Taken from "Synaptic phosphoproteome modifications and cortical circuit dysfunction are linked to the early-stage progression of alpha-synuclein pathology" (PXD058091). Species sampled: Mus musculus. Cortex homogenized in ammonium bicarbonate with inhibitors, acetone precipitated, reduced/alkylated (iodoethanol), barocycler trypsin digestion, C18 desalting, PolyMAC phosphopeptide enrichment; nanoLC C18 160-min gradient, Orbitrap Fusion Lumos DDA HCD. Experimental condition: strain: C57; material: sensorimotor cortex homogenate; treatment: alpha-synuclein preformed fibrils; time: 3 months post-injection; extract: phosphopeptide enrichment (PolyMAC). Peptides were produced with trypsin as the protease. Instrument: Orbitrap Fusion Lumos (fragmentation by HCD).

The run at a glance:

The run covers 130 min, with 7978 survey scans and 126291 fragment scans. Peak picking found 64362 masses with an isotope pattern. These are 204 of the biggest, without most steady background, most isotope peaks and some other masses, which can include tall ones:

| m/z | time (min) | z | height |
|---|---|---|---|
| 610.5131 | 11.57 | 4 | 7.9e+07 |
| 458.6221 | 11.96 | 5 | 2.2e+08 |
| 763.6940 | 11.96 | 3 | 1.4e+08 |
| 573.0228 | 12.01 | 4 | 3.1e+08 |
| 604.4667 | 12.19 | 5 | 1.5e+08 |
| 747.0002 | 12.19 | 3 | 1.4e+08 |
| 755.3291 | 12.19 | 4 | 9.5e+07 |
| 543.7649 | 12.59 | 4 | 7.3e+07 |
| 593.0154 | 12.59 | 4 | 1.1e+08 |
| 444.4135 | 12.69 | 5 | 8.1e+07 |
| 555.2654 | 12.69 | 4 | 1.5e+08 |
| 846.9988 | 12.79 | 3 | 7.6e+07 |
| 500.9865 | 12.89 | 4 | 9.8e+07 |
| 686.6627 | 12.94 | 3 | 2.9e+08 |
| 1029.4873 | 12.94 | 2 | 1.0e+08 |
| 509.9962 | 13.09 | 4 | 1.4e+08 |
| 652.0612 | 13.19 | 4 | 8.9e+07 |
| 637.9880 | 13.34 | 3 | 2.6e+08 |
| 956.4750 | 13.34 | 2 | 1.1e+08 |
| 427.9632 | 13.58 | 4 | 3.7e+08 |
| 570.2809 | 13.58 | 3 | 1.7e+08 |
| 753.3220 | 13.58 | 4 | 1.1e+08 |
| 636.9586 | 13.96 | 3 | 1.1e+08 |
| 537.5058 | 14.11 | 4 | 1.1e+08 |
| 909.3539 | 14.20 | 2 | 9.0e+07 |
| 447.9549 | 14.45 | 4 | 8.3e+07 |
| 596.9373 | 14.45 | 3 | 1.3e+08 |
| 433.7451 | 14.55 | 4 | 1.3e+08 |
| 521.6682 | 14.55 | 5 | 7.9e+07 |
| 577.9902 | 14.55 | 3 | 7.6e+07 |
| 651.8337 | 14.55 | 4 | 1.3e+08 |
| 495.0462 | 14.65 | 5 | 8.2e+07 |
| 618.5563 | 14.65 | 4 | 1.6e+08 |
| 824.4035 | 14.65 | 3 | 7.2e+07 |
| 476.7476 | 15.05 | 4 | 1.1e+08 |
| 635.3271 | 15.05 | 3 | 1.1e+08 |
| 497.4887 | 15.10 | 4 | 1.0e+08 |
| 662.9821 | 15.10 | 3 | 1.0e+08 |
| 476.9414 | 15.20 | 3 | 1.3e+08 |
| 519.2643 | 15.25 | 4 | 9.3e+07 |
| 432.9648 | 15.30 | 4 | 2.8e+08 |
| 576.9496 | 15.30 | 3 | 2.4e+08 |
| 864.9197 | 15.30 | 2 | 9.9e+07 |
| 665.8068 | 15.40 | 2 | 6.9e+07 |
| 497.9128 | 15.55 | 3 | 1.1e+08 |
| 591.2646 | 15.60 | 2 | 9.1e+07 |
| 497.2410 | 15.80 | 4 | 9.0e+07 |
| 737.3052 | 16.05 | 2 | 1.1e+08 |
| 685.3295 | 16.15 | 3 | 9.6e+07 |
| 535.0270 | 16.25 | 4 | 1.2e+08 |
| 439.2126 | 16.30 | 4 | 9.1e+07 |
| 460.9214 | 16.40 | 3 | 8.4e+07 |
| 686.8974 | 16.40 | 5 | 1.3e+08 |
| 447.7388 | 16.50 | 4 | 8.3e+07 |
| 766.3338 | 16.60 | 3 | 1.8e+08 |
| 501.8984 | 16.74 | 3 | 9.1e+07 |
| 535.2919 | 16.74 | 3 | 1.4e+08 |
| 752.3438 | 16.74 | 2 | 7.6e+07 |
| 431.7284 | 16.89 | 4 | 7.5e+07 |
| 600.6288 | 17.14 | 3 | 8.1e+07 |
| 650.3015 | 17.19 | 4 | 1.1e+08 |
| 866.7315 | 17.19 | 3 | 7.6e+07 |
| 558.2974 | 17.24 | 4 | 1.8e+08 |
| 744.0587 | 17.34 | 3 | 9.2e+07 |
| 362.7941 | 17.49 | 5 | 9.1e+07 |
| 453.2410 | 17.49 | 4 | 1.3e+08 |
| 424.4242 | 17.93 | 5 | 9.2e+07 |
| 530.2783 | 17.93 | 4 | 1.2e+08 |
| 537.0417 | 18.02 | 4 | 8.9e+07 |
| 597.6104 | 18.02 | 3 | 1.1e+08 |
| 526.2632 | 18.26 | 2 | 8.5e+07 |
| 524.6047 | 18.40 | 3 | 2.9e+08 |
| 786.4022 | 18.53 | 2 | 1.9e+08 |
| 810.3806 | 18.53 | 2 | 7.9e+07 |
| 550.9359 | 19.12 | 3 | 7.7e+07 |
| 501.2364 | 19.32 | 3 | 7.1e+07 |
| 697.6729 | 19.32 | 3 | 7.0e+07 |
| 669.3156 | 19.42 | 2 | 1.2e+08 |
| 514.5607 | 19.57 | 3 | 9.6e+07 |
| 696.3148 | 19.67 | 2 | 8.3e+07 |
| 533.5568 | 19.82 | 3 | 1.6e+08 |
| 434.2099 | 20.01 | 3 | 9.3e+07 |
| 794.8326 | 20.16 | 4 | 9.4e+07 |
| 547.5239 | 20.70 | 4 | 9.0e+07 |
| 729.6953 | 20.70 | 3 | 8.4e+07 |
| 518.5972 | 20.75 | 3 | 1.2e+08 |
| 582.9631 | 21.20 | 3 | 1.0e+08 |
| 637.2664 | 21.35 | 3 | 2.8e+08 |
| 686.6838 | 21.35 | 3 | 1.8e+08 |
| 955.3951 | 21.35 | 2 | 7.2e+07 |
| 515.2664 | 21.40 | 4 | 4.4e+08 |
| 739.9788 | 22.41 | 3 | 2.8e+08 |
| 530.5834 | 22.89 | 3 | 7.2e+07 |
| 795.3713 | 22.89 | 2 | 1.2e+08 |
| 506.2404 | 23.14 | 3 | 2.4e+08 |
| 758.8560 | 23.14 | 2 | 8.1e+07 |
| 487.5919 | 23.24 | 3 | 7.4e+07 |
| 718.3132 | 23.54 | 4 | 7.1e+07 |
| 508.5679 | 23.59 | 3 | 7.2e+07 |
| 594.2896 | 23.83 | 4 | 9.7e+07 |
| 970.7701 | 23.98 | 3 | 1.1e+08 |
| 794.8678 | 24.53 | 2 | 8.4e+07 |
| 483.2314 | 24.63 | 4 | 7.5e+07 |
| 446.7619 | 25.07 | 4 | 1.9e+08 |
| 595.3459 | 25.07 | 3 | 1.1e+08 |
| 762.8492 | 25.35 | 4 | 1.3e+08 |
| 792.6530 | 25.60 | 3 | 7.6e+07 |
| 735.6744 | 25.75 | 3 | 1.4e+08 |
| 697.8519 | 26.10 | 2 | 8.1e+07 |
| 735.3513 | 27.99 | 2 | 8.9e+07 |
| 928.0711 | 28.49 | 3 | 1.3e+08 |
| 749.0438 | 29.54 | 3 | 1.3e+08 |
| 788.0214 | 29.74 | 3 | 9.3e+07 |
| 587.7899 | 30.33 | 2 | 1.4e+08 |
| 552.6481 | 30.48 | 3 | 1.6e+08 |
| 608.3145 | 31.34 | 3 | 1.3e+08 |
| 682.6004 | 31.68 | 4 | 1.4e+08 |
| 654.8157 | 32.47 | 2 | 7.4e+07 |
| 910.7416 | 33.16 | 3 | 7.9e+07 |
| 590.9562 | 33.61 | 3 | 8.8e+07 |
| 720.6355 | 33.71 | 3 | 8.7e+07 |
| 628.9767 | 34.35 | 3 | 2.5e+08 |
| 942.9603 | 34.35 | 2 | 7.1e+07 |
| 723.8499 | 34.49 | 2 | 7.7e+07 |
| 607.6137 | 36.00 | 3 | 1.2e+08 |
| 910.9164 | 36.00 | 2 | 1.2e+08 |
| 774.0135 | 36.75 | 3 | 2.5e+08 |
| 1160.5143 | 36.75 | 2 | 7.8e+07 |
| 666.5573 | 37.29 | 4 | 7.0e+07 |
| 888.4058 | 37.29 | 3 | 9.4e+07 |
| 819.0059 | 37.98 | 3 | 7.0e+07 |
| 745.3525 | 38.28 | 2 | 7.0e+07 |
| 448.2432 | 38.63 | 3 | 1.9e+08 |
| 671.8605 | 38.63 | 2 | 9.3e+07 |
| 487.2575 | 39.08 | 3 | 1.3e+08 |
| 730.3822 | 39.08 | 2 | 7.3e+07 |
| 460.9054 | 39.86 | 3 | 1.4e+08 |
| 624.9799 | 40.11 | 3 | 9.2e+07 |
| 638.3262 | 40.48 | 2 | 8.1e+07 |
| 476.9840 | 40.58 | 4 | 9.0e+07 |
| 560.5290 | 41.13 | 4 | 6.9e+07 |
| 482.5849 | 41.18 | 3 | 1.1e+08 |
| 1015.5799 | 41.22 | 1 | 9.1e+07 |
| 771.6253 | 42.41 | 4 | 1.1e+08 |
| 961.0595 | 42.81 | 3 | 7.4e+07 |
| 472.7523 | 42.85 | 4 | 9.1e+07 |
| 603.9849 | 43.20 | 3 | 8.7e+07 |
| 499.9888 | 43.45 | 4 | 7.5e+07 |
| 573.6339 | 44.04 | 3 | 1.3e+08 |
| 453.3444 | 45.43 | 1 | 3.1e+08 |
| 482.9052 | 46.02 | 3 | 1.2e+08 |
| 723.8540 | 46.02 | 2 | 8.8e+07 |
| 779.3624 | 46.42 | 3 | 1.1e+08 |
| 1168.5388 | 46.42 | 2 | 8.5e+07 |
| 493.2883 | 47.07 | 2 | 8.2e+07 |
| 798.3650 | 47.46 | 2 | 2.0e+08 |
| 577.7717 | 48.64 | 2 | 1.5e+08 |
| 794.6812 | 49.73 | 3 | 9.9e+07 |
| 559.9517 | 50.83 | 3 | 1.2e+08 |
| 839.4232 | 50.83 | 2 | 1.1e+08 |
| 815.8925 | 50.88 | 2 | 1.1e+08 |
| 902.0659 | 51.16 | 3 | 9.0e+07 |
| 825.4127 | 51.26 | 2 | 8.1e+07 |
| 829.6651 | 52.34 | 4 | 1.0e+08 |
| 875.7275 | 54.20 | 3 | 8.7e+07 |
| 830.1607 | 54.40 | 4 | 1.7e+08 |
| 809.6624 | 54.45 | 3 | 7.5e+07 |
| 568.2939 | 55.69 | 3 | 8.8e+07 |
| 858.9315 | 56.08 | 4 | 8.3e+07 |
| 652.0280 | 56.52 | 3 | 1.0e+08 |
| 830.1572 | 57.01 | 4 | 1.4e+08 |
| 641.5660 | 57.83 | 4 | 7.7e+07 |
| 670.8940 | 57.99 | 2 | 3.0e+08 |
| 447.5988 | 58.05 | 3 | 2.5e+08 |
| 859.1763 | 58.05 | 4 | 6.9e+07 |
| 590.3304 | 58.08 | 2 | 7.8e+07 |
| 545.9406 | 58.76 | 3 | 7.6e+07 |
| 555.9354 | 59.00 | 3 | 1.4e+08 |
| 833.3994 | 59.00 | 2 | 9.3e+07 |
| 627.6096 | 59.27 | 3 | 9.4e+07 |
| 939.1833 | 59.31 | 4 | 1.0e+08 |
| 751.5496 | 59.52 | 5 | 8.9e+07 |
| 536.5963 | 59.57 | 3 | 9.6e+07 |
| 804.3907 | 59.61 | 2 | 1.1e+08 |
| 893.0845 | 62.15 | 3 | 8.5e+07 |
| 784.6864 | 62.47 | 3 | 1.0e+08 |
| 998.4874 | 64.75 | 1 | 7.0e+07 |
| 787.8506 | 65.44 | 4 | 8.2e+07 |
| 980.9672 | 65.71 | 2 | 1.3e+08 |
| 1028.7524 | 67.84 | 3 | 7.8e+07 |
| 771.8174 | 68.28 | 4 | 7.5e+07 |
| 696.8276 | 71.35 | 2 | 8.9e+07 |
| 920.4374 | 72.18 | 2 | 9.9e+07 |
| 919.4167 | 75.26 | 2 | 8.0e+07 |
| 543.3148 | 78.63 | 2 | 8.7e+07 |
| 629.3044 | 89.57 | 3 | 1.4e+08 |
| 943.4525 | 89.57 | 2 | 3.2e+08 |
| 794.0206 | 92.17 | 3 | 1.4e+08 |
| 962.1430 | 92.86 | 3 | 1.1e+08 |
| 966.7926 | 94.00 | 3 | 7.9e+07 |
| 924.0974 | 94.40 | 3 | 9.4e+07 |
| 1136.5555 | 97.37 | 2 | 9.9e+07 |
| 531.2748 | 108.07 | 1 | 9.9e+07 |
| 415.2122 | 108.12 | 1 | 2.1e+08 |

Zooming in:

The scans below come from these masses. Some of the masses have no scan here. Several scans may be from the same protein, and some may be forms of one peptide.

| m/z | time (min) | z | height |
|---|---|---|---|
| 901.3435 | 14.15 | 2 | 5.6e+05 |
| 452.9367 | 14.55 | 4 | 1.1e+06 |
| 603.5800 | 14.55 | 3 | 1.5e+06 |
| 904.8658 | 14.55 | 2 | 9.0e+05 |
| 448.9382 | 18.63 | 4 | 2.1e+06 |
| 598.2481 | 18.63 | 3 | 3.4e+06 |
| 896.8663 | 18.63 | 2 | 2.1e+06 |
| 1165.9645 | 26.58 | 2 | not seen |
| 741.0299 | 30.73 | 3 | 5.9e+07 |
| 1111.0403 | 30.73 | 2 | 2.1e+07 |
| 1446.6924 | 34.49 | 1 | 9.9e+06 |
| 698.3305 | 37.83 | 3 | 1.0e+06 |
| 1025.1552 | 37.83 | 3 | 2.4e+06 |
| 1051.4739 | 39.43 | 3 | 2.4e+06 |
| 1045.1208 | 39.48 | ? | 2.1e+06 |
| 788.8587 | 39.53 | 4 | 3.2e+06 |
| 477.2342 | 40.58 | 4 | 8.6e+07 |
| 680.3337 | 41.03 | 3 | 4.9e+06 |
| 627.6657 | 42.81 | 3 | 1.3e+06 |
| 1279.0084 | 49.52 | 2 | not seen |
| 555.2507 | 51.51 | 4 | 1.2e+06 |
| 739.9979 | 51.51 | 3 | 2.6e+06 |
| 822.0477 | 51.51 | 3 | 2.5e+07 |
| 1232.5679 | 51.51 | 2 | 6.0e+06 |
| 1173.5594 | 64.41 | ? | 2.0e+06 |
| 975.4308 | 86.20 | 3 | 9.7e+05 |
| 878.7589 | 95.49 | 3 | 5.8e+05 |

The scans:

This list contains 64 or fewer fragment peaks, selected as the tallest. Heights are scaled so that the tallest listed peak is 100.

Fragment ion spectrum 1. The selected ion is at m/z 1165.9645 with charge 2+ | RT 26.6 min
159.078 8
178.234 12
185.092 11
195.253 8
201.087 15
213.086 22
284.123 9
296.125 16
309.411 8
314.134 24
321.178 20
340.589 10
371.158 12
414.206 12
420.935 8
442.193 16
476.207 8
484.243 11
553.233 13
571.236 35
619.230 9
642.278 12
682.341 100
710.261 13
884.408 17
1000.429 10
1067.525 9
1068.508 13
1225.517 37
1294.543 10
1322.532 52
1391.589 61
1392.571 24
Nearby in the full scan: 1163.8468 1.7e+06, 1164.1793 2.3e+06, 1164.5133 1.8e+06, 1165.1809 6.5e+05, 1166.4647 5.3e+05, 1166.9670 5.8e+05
Explained peaks: y3 +SSK (321.178); y4 +Y (484.243); y6 +PT (682.341); y8 +SD (884.408); y11 +PED (1225.517); b2 +EA (201.087); b7 (642.278); y12-H3PO4 (1294.543); y13-H3PO4 (1391.589); internal-TG (159.078); internal-PD-CO (185.092); internal-PD (213.086); internal-APD (284.123); internal-PDT-H2O (296.125); internal-PDT (314.134); internal-PDTG (371.158); internal-PDTGA (442.193); internal-PDTGAE (571.236)
Putative IDs:
- EAAPDTGAEPS[+79.9663]PEDSDPTYSSK, probability 90%

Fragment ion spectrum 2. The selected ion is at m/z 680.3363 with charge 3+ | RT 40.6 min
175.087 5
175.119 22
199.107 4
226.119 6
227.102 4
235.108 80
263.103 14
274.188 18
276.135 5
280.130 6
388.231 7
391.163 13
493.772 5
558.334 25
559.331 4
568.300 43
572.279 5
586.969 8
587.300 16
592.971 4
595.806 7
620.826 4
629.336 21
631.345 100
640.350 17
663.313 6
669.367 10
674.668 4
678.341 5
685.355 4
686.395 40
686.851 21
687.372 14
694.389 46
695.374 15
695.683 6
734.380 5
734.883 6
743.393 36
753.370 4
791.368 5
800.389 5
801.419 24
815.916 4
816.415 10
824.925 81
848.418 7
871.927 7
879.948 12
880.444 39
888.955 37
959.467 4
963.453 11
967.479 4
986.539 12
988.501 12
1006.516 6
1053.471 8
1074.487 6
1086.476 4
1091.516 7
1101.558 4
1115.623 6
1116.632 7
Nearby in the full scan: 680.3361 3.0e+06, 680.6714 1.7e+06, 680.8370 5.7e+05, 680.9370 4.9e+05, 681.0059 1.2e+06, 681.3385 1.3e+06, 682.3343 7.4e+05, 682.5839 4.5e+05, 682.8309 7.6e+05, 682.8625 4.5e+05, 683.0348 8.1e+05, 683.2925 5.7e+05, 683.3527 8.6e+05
Explained peaks: y1 +R (175.119); y2 +V (274.188); y3 +N (388.231); y5 +GI (558.334); y6 +Q (686.395); y7 +D (801.419); y9 +GK (986.539); y9^2 (493.772); y10 +D (1101.558); y11^2 +R (629.336); y12^2 +D (686.851); y13^2 +I (743.393); y14^2 +Y (824.925); y15^2 +Q (888.955); y15^3 (592.971); b2 +DF (263.103); b3 +Q (391.163); b8 (1053.471); y6-NH3 (669.367); y11-NH3^2 (620.826); y12-NH3^2 (678.341); y13-H2O^2 (734.380); y13-NH3^2 (734.883); y14-H2O^2 (815.916); y14-NH3^2 (816.415); y15-H2O^2 (879.948); y15-NH3^2 (880.444); a2 (235.108); prec-NH3^3 (674.668); internal-FQ (276.135)
Putative IDs:
- DFQYIDRDGKDQGINVR, probability 99%

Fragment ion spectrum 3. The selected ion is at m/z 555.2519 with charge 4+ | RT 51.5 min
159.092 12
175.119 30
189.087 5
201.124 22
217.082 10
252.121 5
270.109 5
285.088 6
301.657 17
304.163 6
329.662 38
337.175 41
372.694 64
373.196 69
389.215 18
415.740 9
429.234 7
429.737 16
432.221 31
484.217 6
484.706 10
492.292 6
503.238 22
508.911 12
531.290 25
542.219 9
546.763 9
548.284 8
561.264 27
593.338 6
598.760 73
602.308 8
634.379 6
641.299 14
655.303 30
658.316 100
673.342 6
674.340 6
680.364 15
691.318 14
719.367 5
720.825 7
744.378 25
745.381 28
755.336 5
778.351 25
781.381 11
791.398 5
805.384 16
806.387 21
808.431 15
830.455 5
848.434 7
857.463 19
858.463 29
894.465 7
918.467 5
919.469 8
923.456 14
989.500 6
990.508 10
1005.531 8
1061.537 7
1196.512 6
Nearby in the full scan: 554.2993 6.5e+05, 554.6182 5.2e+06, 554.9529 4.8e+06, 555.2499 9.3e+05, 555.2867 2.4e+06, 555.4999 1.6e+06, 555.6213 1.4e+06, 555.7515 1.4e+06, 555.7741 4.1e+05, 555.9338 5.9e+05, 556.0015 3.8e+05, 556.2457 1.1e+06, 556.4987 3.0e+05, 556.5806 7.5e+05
Explained peaks: y1 +R (175.119); y2 +E (304.163); y3 +Q (432.221); y4 +V (531.290); y5 +C[+57.0215] (691.318); y6 +S (778.351); b10 (1196.512); b10^2 (598.760); b11^2 +L (655.303); b12^2 +M (720.825); b13-H2O^2 (755.336); a2 (201.124)
Putative IDs:
- IDDGHRLC[+57.0215]NDLMSC[+57.0215]VQER, probability 99%
Likely co-fragmented peptide: HLDHVAALFPGDVDR, 3+, precursor 554.62. Ions: y3 (389.215); b4 (503.238); y5 (561.264); b5 (602.308); y6 (658.316); b6 (673.342); b7 (744.378); y7 (805.384); b8 (857.463); y8 (918.467)

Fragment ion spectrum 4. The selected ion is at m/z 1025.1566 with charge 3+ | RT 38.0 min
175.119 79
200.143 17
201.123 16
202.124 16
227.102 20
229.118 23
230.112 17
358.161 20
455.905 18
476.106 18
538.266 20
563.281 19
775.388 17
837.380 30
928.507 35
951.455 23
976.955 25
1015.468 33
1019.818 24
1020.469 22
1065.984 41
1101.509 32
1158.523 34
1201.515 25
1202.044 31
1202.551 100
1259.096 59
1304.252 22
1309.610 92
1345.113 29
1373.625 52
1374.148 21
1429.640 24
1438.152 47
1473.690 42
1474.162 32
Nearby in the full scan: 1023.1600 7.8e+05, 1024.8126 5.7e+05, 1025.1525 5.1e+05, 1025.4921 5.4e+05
Explained peaks: y1 +R (175.119); y16^2 (837.380); y20^2 (1015.468); y21^2 +T (1065.984); y22^2 +A (1101.509); y23^2 +N (1158.523); y24^2 +S (1202.044); b2 +KA (200.143); b27-NH3^2 (1259.096)
Putative IDs:
- KAEGATLSNATGAVESTSQ[+0.9840]AGDRGSVSSYDR, probability 70%
- another sequence or form, probability 30%

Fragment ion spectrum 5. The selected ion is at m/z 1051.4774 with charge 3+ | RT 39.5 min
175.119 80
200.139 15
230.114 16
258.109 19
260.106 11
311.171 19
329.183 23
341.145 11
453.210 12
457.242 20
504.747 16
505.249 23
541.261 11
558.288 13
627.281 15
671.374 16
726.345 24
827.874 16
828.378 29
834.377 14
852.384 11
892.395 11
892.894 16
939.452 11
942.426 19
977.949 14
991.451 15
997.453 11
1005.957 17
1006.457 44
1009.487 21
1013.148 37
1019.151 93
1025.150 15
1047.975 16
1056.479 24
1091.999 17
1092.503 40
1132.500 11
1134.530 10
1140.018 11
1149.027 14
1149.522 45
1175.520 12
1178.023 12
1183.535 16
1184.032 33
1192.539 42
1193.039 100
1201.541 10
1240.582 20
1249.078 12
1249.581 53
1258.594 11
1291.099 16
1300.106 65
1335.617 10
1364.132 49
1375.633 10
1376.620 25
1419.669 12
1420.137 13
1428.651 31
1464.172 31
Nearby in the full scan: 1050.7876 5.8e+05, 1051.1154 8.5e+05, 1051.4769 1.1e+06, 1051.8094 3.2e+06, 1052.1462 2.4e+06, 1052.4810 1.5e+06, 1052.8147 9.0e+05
Explained peaks: y1 +R (175.119); y3 +YD (453.210); y5 +SS (627.281); y6 +V (726.345); b2 +KA (200.139); b3 +E (329.183); b5 +GA (457.242); b6 +T (558.288); b7 +L (671.374); y8-H3PO4 (852.384); y9-H3PO4^2 (504.747); y16-H3PO4^2 (827.874); y17-H3PO4^2 (892.395); y20-H3PO4^2 (1005.957); y21-H3PO4^2 (1056.479); y22-H3PO4^2 (1091.999); y23-H3PO4^2 (1149.027); y24-H3PO4^2 (1192.539); y25-H3PO4^2 (1249.078); b3-H2O (311.171); b6-NH3 (541.261); internal-GAT (230.114); internal-AEG (258.109); y16-H3PO4^2+i (828.378); y17-H3PO4^2+i (892.894); y22-H3PO4^2+i (1092.503); y24-H3PO4^2+i (1193.039)
Putative IDs:
- KAEGATLSNATGAVESTSQAGDRGS[+79.9663]VSSYDR, probability 85%
- KAEGATLSNATGAVES[+79.9663]TSQAGDRGSVSSYDR, probability 5%
Localization is not certain.

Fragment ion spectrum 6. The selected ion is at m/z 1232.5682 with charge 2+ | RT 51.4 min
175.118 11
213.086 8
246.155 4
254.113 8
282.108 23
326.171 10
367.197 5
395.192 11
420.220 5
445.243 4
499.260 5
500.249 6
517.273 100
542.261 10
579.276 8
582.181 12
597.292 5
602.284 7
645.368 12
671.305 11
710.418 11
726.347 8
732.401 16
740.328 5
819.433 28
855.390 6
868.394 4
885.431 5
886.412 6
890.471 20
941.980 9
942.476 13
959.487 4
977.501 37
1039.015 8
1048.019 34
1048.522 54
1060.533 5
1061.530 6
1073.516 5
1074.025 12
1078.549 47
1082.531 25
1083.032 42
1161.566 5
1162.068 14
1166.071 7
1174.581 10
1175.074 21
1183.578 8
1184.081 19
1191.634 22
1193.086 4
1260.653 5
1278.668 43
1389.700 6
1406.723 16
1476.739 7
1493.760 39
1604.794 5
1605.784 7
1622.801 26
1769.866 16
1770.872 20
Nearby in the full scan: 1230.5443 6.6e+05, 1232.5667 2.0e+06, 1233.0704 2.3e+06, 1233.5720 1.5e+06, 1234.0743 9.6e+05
Explained peaks: y1 +R (175.118); y2 +A (246.155); y4 +SS (420.220); y5 +P (517.273); y6 +K (645.368); y7 +S (732.401); y8 +S (819.433); y9 +A (890.471); y10 +S (977.501); y11 +T (1078.549); y12 +L (1191.634); y13 +S (1278.668); y14 +Q (1406.723); y15 +S (1493.760); y16 +E (1622.801); y17 +F (1769.866); y17^2 (885.431); y18^2 +L (941.980); y20^2 +PD (1048.019); b5 (582.181); y5-H2O (499.260); y5-NH3 (500.249); y10-H2O (959.487); y11-H2O (1060.533); y11-NH3 (1061.530); y13-H2O (1260.653); y14-NH3 (1389.700); y15-NH3 (1476.739); y16-H2O (1604.794); y16-NH3 (1605.784); y20-H2O^2 (1039.015); y21-H3PO4^2 (1082.531); b6-H3PO4 (597.292); prec-H3PO4^2 (1183.578); internal-PD (213.086); internal-PDL (326.171); internal-PDLFE (602.284); y18^2+i (942.476); y20^2+i (1048.522); y21-H3PO4^2+i (1083.032); prec-H3PO4^2+i (1184.081); y17+i (1770.872)
Putative IDs:
- TTS[+79.9663]PDLFESQSLTSASSKPSSAR, probability 95%

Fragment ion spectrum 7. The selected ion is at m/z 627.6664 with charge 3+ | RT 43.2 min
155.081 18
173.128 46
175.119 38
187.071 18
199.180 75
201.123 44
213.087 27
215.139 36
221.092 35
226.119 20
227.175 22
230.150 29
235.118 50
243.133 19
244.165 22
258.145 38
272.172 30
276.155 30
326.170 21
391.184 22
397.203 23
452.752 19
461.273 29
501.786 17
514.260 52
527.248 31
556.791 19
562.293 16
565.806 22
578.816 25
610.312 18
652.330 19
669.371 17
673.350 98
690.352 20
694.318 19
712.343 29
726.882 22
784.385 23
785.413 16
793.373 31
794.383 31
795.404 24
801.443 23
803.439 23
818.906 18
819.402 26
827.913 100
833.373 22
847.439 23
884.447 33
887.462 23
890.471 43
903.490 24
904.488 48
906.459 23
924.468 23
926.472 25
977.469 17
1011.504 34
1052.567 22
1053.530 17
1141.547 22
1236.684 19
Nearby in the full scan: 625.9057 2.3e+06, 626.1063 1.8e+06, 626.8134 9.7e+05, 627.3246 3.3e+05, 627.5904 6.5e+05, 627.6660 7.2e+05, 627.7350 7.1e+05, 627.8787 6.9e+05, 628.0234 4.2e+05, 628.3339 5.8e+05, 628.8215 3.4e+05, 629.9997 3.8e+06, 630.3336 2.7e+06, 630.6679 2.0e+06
Explained peaks: y2 +EK (276.155); y3 +D (391.184); y7 (924.468); y8 +K (1052.567); y10 +AL (1236.684); y11^2 +T (669.371); y12^2 +D (726.882); y14^2 +SD (827.913); y15^2 +L (884.447); b2 +IL (227.175); y2-H2O (258.145); y7-H2O (906.459); y14-H2O^2 (818.906); y14-NH3^2 (819.402); a2 (199.180)
Putative IDs:
- ILSDDTALKEYKIDEK, probability 99%

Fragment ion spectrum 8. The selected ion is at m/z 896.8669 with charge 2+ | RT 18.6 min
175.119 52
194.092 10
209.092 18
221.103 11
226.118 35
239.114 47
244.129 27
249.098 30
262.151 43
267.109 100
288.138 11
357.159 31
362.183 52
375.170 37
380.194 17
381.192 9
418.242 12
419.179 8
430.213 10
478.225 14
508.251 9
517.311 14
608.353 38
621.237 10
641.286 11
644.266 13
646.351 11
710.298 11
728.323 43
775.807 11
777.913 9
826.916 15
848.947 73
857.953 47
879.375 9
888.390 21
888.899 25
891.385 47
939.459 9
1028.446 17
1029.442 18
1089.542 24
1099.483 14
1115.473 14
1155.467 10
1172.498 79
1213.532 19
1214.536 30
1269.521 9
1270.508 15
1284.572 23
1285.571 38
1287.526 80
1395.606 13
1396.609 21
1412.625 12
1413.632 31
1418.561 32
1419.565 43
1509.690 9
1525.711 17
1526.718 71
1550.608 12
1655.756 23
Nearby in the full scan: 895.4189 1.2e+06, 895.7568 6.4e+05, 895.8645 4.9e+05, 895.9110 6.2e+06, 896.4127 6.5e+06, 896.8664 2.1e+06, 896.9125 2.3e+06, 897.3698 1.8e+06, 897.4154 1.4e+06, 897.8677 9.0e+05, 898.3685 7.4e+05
Explained peaks: y1 +R (175.119); y2 +S (262.151); y4 +SE (478.225); y5 +Y (641.286); y6 +S (728.323); y7 +Y (891.385); y8 +H (1028.446); y9 +S (1115.473); y10 +G (1172.498); y11 +N[+0.9840] (1287.526); y11^2 (644.266); y12 +M (1418.561); b2 +DK (244.129); b3 +M (375.170); b5 +MN[+0.9840] (621.237); y10-NH3 (1155.467); y11-H2O (1269.521); y11-NH3 (1270.508); b2-H2O (226.118); b3-H2O (357.159); y8+i (1029.442); y12+i (1419.565)
Putative IDs:
- DKMMN[+0.9840]GSHYSYSESR, probability 99%

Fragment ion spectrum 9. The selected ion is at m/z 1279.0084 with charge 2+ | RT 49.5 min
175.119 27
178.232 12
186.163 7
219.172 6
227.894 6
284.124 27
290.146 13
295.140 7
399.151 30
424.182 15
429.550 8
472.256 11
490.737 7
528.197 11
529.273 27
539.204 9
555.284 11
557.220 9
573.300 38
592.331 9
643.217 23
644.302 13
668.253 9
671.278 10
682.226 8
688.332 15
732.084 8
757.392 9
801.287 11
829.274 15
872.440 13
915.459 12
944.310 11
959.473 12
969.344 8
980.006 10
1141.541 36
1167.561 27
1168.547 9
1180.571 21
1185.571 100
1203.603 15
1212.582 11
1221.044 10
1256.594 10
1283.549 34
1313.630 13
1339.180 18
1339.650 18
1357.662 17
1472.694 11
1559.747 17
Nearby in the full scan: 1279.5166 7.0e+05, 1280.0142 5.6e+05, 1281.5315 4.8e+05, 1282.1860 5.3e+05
Explained peaks: y1 +R (175.119); y2 +D (290.146); y5 +TS[+79.9663]L (671.278); y11 (1283.549); b6 (557.220); b8 +ED (801.287); y4-H3PO4 (472.256); y5-H3PO4 (573.300); y6-H3PO4 (688.332); y8-H3PO4 (872.440); y9-H3PO4 (959.473); y11-H3PO4 (1185.571); y13-H3PO4 (1357.662); y14-H3PO4 (1472.694); b4-H2O (295.140); b5-H2O (424.182); b6-H2O (539.204); b7-H2O (668.253); b10-H2O (969.344); internal-PGE (284.124); internal-PGED (399.151); internal-PGEDED (643.217)
Putative IDs:
- TGPGEDEDGEDTAPESALDTS[+79.9663]LDR, probability 90%
- TGPGEDEDGEDTAPESALDT[+79.9663]SLDR, probability 10%
Localization is not certain.

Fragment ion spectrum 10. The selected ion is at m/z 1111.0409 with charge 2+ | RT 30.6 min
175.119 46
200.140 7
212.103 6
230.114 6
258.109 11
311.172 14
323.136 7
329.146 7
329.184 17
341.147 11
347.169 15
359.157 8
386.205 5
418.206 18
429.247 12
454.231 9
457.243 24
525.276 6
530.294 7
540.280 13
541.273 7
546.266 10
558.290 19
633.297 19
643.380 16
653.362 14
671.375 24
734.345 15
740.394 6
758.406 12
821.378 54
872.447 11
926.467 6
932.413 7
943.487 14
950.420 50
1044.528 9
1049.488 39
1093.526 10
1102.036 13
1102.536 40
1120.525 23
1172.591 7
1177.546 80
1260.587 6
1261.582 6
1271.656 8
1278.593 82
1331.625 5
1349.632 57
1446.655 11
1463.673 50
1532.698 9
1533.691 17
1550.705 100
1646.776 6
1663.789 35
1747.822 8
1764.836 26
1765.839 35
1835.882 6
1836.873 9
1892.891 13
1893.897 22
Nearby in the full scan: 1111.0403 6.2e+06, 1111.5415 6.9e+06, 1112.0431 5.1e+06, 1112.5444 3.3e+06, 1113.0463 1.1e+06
Relative to scan 5, this peptide measures about 931.34 Da lighter. The peaks in common include that scan's b2, b3, b5, b6, b7 and y1.
Explained peaks: y1 +R (175.119); y3 +GD (347.169); y4 +A (418.206); y5 +Q (546.266); y6 +S (633.297); y7 +T (734.345); y8 +S (821.378); y9 +E (950.420); y10 +V (1049.488); y11 +A (1120.525); y12 +G (1177.546); y13 +T (1278.593); y14 +A (1349.632); y15 +N (1463.673); y16 +S (1550.705); y17 +L (1663.789); y18 +T (1764.836); y19 +A (1835.882); y20 +G (1892.891); b2 +KA (200.140); b3 +E (329.184); b4 +G (386.205); b5 +A (457.243); b6 +T (558.290); b7 +L (671.375); b8 +S (758.406); b9 +N (872.447); b10 +A (943.487); b11 +T (1044.528); b13 +GA (1172.591); b14 +V (1271.656); y9-H2O (932.413); y13-H2O (1260.587); y13-NH3 (1261.582); y14-H2O (1331.625); y15-NH3 (1446.655); y16-H2O (1532.698); y16-NH3 (1533.691); y17-NH3 (1646.776); y18-NH3 (1747.822); b3-H2O (311.172); b6-H2O (540.280); b7-H2O (653.362); b8-H2O (740.394); b10-NH3 (926.467); a5 (429.247); a6 (530.294); a7 (643.380); prec-H2O^2 (1102.036); prec-NH3^2 (1102.536); internal-GAT-H2O (212.103); internal-GAT (230.114); internal-AEG (258.109); internal-AEGA (329.146); internal-EGAT (359.157); y18+i (1765.839); y19+i (1836.873); y20+i (1893.897)
Putative IDs:
- KAEGATLSNATGAVESTSQAGDR, probability 99%

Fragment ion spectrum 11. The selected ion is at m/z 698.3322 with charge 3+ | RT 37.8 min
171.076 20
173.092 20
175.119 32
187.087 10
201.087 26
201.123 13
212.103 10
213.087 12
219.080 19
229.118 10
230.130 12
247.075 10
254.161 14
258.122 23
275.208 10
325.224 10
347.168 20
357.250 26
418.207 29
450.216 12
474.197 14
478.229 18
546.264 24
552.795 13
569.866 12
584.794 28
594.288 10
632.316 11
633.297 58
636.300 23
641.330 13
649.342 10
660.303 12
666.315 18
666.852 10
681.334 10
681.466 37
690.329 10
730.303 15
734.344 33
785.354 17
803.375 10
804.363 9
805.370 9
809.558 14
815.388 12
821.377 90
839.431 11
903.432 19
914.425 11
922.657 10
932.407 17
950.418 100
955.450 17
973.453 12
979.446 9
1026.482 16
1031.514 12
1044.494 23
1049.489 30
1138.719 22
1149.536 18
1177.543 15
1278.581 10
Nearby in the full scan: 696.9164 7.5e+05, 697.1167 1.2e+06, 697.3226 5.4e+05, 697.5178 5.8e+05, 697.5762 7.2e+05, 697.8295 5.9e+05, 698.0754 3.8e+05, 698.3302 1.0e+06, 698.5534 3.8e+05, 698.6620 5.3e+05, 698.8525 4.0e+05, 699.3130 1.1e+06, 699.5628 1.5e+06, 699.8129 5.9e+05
Compared with scan 10, this peptide measures about 128.09 Da lighter. The peaks in common include that scan's y5, y6, y7, y8, y9, y10, y12 and y13. Shifted by that mass: that scan's b3 to 201.087 (b2 here), b10 to 815.388 (b9 here), b13 to 1044.494 (b12 here).
Explained peaks: y1 +R (175.119); y3 +GD (347.168); y4 +A (418.207); y5 +Q (546.264); y6 +S (633.297); y7 +T (734.344); y8 +S (821.377); y9 +E (950.418); y10 +V (1049.489); y12 +GA (1177.543); y13 +T (1278.581); b2 +AE (201.087); b9 (815.388); b11 +TG (973.453); b12 +A (1044.494); y8-H2O (803.375); y9-H2O (932.407); y14-H2O^2 (666.315); b11-H2O (955.450); b12-H2O (1026.482); a2 (173.092); internal-LS (201.123); internal-VE (229.118)
Putative IDs:
- AEGATLSNATGAVESTSQAGDR, probability 99%

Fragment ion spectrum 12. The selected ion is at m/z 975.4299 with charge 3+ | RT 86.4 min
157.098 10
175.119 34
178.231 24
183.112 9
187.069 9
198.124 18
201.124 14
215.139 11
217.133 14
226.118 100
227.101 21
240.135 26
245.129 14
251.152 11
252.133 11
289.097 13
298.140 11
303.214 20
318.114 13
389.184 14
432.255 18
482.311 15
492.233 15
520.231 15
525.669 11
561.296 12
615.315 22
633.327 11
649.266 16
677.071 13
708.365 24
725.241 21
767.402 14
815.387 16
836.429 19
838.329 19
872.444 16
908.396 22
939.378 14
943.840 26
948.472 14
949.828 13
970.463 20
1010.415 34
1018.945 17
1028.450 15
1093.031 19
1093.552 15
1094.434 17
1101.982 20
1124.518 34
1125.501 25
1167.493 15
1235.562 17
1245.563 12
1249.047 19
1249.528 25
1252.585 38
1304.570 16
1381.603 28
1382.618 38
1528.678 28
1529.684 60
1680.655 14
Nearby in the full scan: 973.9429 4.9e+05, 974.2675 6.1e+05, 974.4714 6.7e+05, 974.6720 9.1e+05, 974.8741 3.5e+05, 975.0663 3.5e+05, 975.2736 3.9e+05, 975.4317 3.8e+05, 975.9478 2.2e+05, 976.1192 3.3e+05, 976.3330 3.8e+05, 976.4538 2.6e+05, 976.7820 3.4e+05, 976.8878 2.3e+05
Explained peaks: y1 +R (175.119); y2 +K (303.214); y3 +E (432.255); y4 +E (561.296); y5 +F (708.365); y6 +Q (836.429); y8 +C[+57.0215]Q (1124.518); y9 +Q (1252.585); y10 +E (1381.603); y11 +F (1528.678); y17^2 (1101.982); y18^2 +M (1167.493); y19^2 +Y (1249.047); b8 (908.396); y9-NH3 (1235.562); y16-H2O^2 (1028.450); internal-MEG (318.114); internal-PQY (389.184); internal-PQYME (649.266); y10+i (1382.618)
Putative IDs:
- TTPQYMEGMEQ[+0.9840]VFEQC[+57.0215]QQFEEKR, probability 65%
- TTPQYMEGMEQVFEQC[+57.0215]QQFEEKR isolated at M+1, probability 15%
- another sequence or form, probability 20%
Deamidation and a 13C precursor both add about 1 Da.

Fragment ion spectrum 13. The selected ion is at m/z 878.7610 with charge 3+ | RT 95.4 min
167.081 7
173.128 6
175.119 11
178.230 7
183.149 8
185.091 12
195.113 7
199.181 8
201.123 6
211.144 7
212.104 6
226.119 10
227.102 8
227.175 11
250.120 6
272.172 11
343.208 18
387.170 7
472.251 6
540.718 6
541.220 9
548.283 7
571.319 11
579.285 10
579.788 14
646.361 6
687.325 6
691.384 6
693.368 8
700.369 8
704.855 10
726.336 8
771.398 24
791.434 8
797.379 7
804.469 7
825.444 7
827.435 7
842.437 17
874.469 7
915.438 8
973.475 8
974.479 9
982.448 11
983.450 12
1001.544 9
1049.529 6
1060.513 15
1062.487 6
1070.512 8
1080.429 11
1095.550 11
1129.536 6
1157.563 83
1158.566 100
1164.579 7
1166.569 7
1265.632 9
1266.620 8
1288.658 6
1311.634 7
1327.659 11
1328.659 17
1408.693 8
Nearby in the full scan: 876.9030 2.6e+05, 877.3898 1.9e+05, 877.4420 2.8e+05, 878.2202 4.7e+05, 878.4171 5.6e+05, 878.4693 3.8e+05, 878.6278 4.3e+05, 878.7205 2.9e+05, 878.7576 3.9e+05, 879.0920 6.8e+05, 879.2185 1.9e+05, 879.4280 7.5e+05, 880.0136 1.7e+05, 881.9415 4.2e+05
Explained peaks: y1 +R (175.119); y2 +P (272.172); y3 +A (343.208); y4 +E (472.251); y5 +V (571.319); y6 +E (700.369); y7 +A (771.398); y8 +A (842.437); y9 +M (973.475); y10 +S (1060.513); y11 +P (1157.563); y11^2 (579.285); y13 +GL (1327.659); y24^2 (1266.620); b10 (1080.429); b7-H3PO4 (726.336); b10-H3PO4 (982.448); b13-H3PO4 (1265.632); internal-PS-H2O (167.081); internal-LP-CO (183.149); internal-PS (185.091); internal-LL-CO (199.181); internal-LP (211.144); internal-LL (227.175); internal-PSMA (387.170); y11^2+i (579.788); y9+i (974.479); b10-H3PO4+i (983.450); y11+i (1158.566); y13+i (1328.659)
Putative IDs:
- TLS[+79.9663]PSEEAQGLLGLPSMAAEVEAPR isolated at M+1, probability 55%
- T[+79.9663]LSPSEEAQGLLGLPSMAAEVEAPR isolated at M+1, probability 25%
- TLSPS[+79.9663]EEAQGLLGLPSMAAEVEAPR isolated at M+1, probability 15%
Localization is not certain.

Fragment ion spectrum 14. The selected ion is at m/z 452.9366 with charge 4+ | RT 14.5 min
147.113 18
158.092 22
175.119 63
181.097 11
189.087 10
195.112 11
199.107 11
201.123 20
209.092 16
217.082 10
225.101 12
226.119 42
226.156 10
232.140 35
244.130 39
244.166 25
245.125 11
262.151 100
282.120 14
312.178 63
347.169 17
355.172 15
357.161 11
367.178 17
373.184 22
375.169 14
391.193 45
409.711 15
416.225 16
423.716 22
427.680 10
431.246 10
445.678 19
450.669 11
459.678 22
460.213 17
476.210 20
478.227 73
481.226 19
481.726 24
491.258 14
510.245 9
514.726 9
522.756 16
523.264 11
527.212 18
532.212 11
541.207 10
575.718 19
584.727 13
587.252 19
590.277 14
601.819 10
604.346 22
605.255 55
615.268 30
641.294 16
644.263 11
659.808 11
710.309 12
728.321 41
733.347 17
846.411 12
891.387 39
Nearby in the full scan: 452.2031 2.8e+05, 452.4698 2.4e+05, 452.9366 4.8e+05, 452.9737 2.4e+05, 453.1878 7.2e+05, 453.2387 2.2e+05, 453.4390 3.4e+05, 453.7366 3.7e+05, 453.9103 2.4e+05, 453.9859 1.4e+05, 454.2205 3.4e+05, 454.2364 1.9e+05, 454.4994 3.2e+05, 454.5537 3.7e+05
Relative to scan 8, the neutral mass is about 16.00 Da heavier. Recurring here: that scan's b3, y1, y2, y4, y5, y6, y7 and y11^2.
Explained peaks: y1 +R (175.119); y2 +S (262.151); y3 +E (391.193); y4 +S (478.227); y5 +Y (641.294); y6 +S (728.321); y7 +Y (891.387); y8^2 +H (514.726); y11^2 +N[+0.9840]GS (644.263); b2 +DK (244.130); b3 +M (375.169); b8^2 (459.678); b9^2 +Y (541.207); b10^2 +S (584.727); y1-NH3 (158.092); y2-NH3 (245.125); y3-H2O (373.184); y4-H2O (460.213); y6-H2O (710.309); b2-H2O (226.119); b3-H2O (357.161); b8-H2O^2 (450.669); b9-H2O^2 (532.212); b10-H2O^2 (575.718); a3 (347.169); internal-SE-CO (189.087); internal-SE (217.082); internal-SH (225.101); internal-GSH (282.120)
Putative IDs:
- DKMM[+15.9949]N[+0.9840]GSHYSYSESR, probability 85%
- another sequence or form, probability 15%

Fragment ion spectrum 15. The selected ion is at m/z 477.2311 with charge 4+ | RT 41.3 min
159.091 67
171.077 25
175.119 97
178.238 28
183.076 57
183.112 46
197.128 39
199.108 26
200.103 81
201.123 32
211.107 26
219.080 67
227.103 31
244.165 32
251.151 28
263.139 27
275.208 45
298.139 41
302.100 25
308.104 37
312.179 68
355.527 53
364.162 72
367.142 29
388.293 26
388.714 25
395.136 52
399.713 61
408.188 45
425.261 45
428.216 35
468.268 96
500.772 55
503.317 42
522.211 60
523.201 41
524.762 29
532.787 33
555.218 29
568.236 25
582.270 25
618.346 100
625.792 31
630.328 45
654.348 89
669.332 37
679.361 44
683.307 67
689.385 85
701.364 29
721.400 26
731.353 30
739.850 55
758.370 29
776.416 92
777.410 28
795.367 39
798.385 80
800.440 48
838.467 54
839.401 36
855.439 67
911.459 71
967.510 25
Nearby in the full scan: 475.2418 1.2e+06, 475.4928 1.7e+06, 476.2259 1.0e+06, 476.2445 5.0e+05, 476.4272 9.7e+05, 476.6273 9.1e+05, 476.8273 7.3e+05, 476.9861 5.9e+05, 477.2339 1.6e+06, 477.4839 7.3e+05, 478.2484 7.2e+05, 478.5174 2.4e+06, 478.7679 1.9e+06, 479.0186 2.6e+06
Explained peaks: y1 +R (175.119); y2 +H (312.179); y4 +GV (468.268); y5 +W (654.348); y7 +AL (838.467); y8 +E (967.510); y9^2 +P (532.787); y9^3 (355.527); b5 (555.218); internal-PEA (298.139); imm(W) (159.091)
Putative IDs:
- SSHQDATDPEALWGVHR, probability 90%
- AQVQLDSDHLEEDIHR isolated at M+1, probability 5%
The evidence is split between these peptides.

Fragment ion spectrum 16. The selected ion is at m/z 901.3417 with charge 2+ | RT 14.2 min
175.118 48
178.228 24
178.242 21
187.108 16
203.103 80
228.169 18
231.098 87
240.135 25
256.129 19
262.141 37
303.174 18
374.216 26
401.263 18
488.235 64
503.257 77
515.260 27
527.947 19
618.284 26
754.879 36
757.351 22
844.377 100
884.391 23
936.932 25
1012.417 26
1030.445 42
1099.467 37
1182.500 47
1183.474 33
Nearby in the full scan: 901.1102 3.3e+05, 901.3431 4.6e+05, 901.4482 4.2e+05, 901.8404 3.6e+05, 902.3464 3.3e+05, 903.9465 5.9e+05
Explained peaks: y1 +R (175.118); y2 +Q (303.174); y3 +A (374.216); y4 +E (503.257); y5 +D (618.284); y7 +PE (844.377); y9 +EG (1030.445); b2 +TE (231.098); y9-H2O (1012.417); y10-H3PO4 (1099.467); a2 (203.103)
Putative IDs:
- TEADSTS[+79.9663]EGPEDEAQR, probability 95%

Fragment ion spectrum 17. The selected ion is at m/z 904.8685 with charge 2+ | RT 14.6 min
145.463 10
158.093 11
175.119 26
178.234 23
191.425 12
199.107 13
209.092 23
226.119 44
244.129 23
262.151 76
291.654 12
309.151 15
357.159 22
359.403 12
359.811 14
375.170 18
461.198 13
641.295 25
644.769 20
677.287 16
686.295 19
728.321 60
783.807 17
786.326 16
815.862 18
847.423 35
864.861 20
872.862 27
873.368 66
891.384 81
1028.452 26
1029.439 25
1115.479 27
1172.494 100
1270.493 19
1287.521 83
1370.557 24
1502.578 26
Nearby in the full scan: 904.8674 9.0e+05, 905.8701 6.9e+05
Same neutral mass as scan 14, at another charge and at about the same time. Shared peaks include scan 14's b2, b3, y1, y2, y5, y6 and y7.
Explained peaks: y1 +R (175.119); y2 +S (262.151); y5 +YSE (641.295); y6 +S (728.321); y7 +Y (891.384); y8 +H (1028.452); y9 +S (1115.479); y10 +G (1172.494); y11 +N[+0.9840] (1287.521); b2 +DK (244.129); b3 +M (375.170); y1-NH3 (158.093); y4-NH3 (461.198); y7-H2O (873.368); y11-NH3 (1270.493); y12-CH4SO (1370.557); b2-H2O (226.119); b3-H2O (357.159); prec-CH4SO^2 (872.862)
Putative IDs:
- DKMM[+15.9949]N[+0.9840]GSHYSYSESR, probability 90%

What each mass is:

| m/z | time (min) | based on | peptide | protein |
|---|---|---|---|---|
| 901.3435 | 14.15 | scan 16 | TEADSTS[+79.9663]EGPEDEAQR | Inf2 |
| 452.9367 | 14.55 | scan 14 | DKMM[+15.9949]N[+0.9840]GSHYSYSESR | Park7 |
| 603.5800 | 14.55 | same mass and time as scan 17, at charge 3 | DKMM[+15.9949]N[+0.9840]GSHYSYSESR | Park7 |
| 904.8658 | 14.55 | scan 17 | DKMM[+15.9949]N[+0.9840]GSHYSYSESR | Park7 |
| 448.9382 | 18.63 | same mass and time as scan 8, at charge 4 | DKMMN[+0.9840]GSHYSYSESR | Park7 |
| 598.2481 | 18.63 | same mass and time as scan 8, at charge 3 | DKMMN[+0.9840]GSHYSYSESR | Park7 |
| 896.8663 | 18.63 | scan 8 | DKMMN[+0.9840]GSHYSYSESR | Park7 |
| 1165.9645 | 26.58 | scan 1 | EAAPDTGAEPS[+79.9663]PEDSDPTYSSK | Ccar2 |
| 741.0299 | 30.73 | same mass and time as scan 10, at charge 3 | KAEGATLSNATGAVESTSQAGDR | Pacsin1 |
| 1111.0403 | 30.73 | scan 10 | KAEGATLSNATGAVESTSQAGDR | Pacsin1 |
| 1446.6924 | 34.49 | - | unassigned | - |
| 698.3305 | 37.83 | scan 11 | AEGATLSNATGAVESTSQAGDR | Pacsin1 |
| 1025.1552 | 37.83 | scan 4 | KAEGATLSNATGAVESTSQ[+0.9840]AGDRGSVSSYDR (uncertain) | Pacsin1, if the peptide is right |
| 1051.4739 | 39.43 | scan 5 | KAEGATLSNATGAVESTSQAGDRGS[+79.9663]VSSYDR (site uncertain) | Pacsin1 |
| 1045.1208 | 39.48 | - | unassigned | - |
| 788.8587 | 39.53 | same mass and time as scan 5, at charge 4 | KAEGATLSNATGAVESTSQAGDRGS[+79.9663]VSSYDR (site uncertain) | Pacsin1 |
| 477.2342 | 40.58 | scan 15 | SSHQDATDPEALWGVHR | Inf2 |
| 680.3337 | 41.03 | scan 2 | DFQYIDRDGKDQGINVR | Epn2 |
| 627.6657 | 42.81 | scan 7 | ILSDDTALKEYKIDEK | Rad23b |
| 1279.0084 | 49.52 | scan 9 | TGPGEDEDGEDTAPESALDTS[+79.9663]LDR (site uncertain) | Inf2 |
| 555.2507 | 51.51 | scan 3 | IDDGHRLC[+57.0215]NDLMSC[+57.0215]VQER | Pacsin1 |
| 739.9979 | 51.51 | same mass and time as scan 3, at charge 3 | IDDGHRLC[+57.0215]NDLMSC[+57.0215]VQER | Pacsin1 |
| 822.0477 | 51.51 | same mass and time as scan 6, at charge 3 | TTS[+79.9663]PDLFESQSLTSASSKPSSAR | Epn2 |
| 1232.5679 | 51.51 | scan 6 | TTS[+79.9663]PDLFESQSLTSASSKPSSAR | Epn2 |
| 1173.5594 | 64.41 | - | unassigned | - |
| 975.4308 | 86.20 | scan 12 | TTPQYMEGMEQ[+0.9840]VFEQC[+57.0215]QQFEEKR (uncertain) | Pacsin1, if the peptide is right |
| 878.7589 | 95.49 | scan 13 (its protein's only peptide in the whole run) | TLS[+79.9663]PSEEAQGLLGLPSMAAEVEAPR isolated at M+1 (site uncertain) | Pde4a (rests on one peptide) |

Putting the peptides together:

- Scans 2 and 6: 2 peptides of Epsin-2 (Epn2, Q8CHU3). These scans cover residues 108-124 and 441-463 of its 595 residues.
- Scans 3, 5, 10 and 11: 4 peptides of Protein kinase C and casein kinase substrate in neurons protein 1 (Pacsin1, Q61644). These scans cover residues 29-46 and 319-349 of its 441 residues. Scans 4 and 12 may belong here too.
- Scans 9, 15 and 16: 3 peptides of Inverted formin-2 (Inf2, E9QLA5). These scans cover residues 1149-1181 and 1190-1213 of its 1271 residues.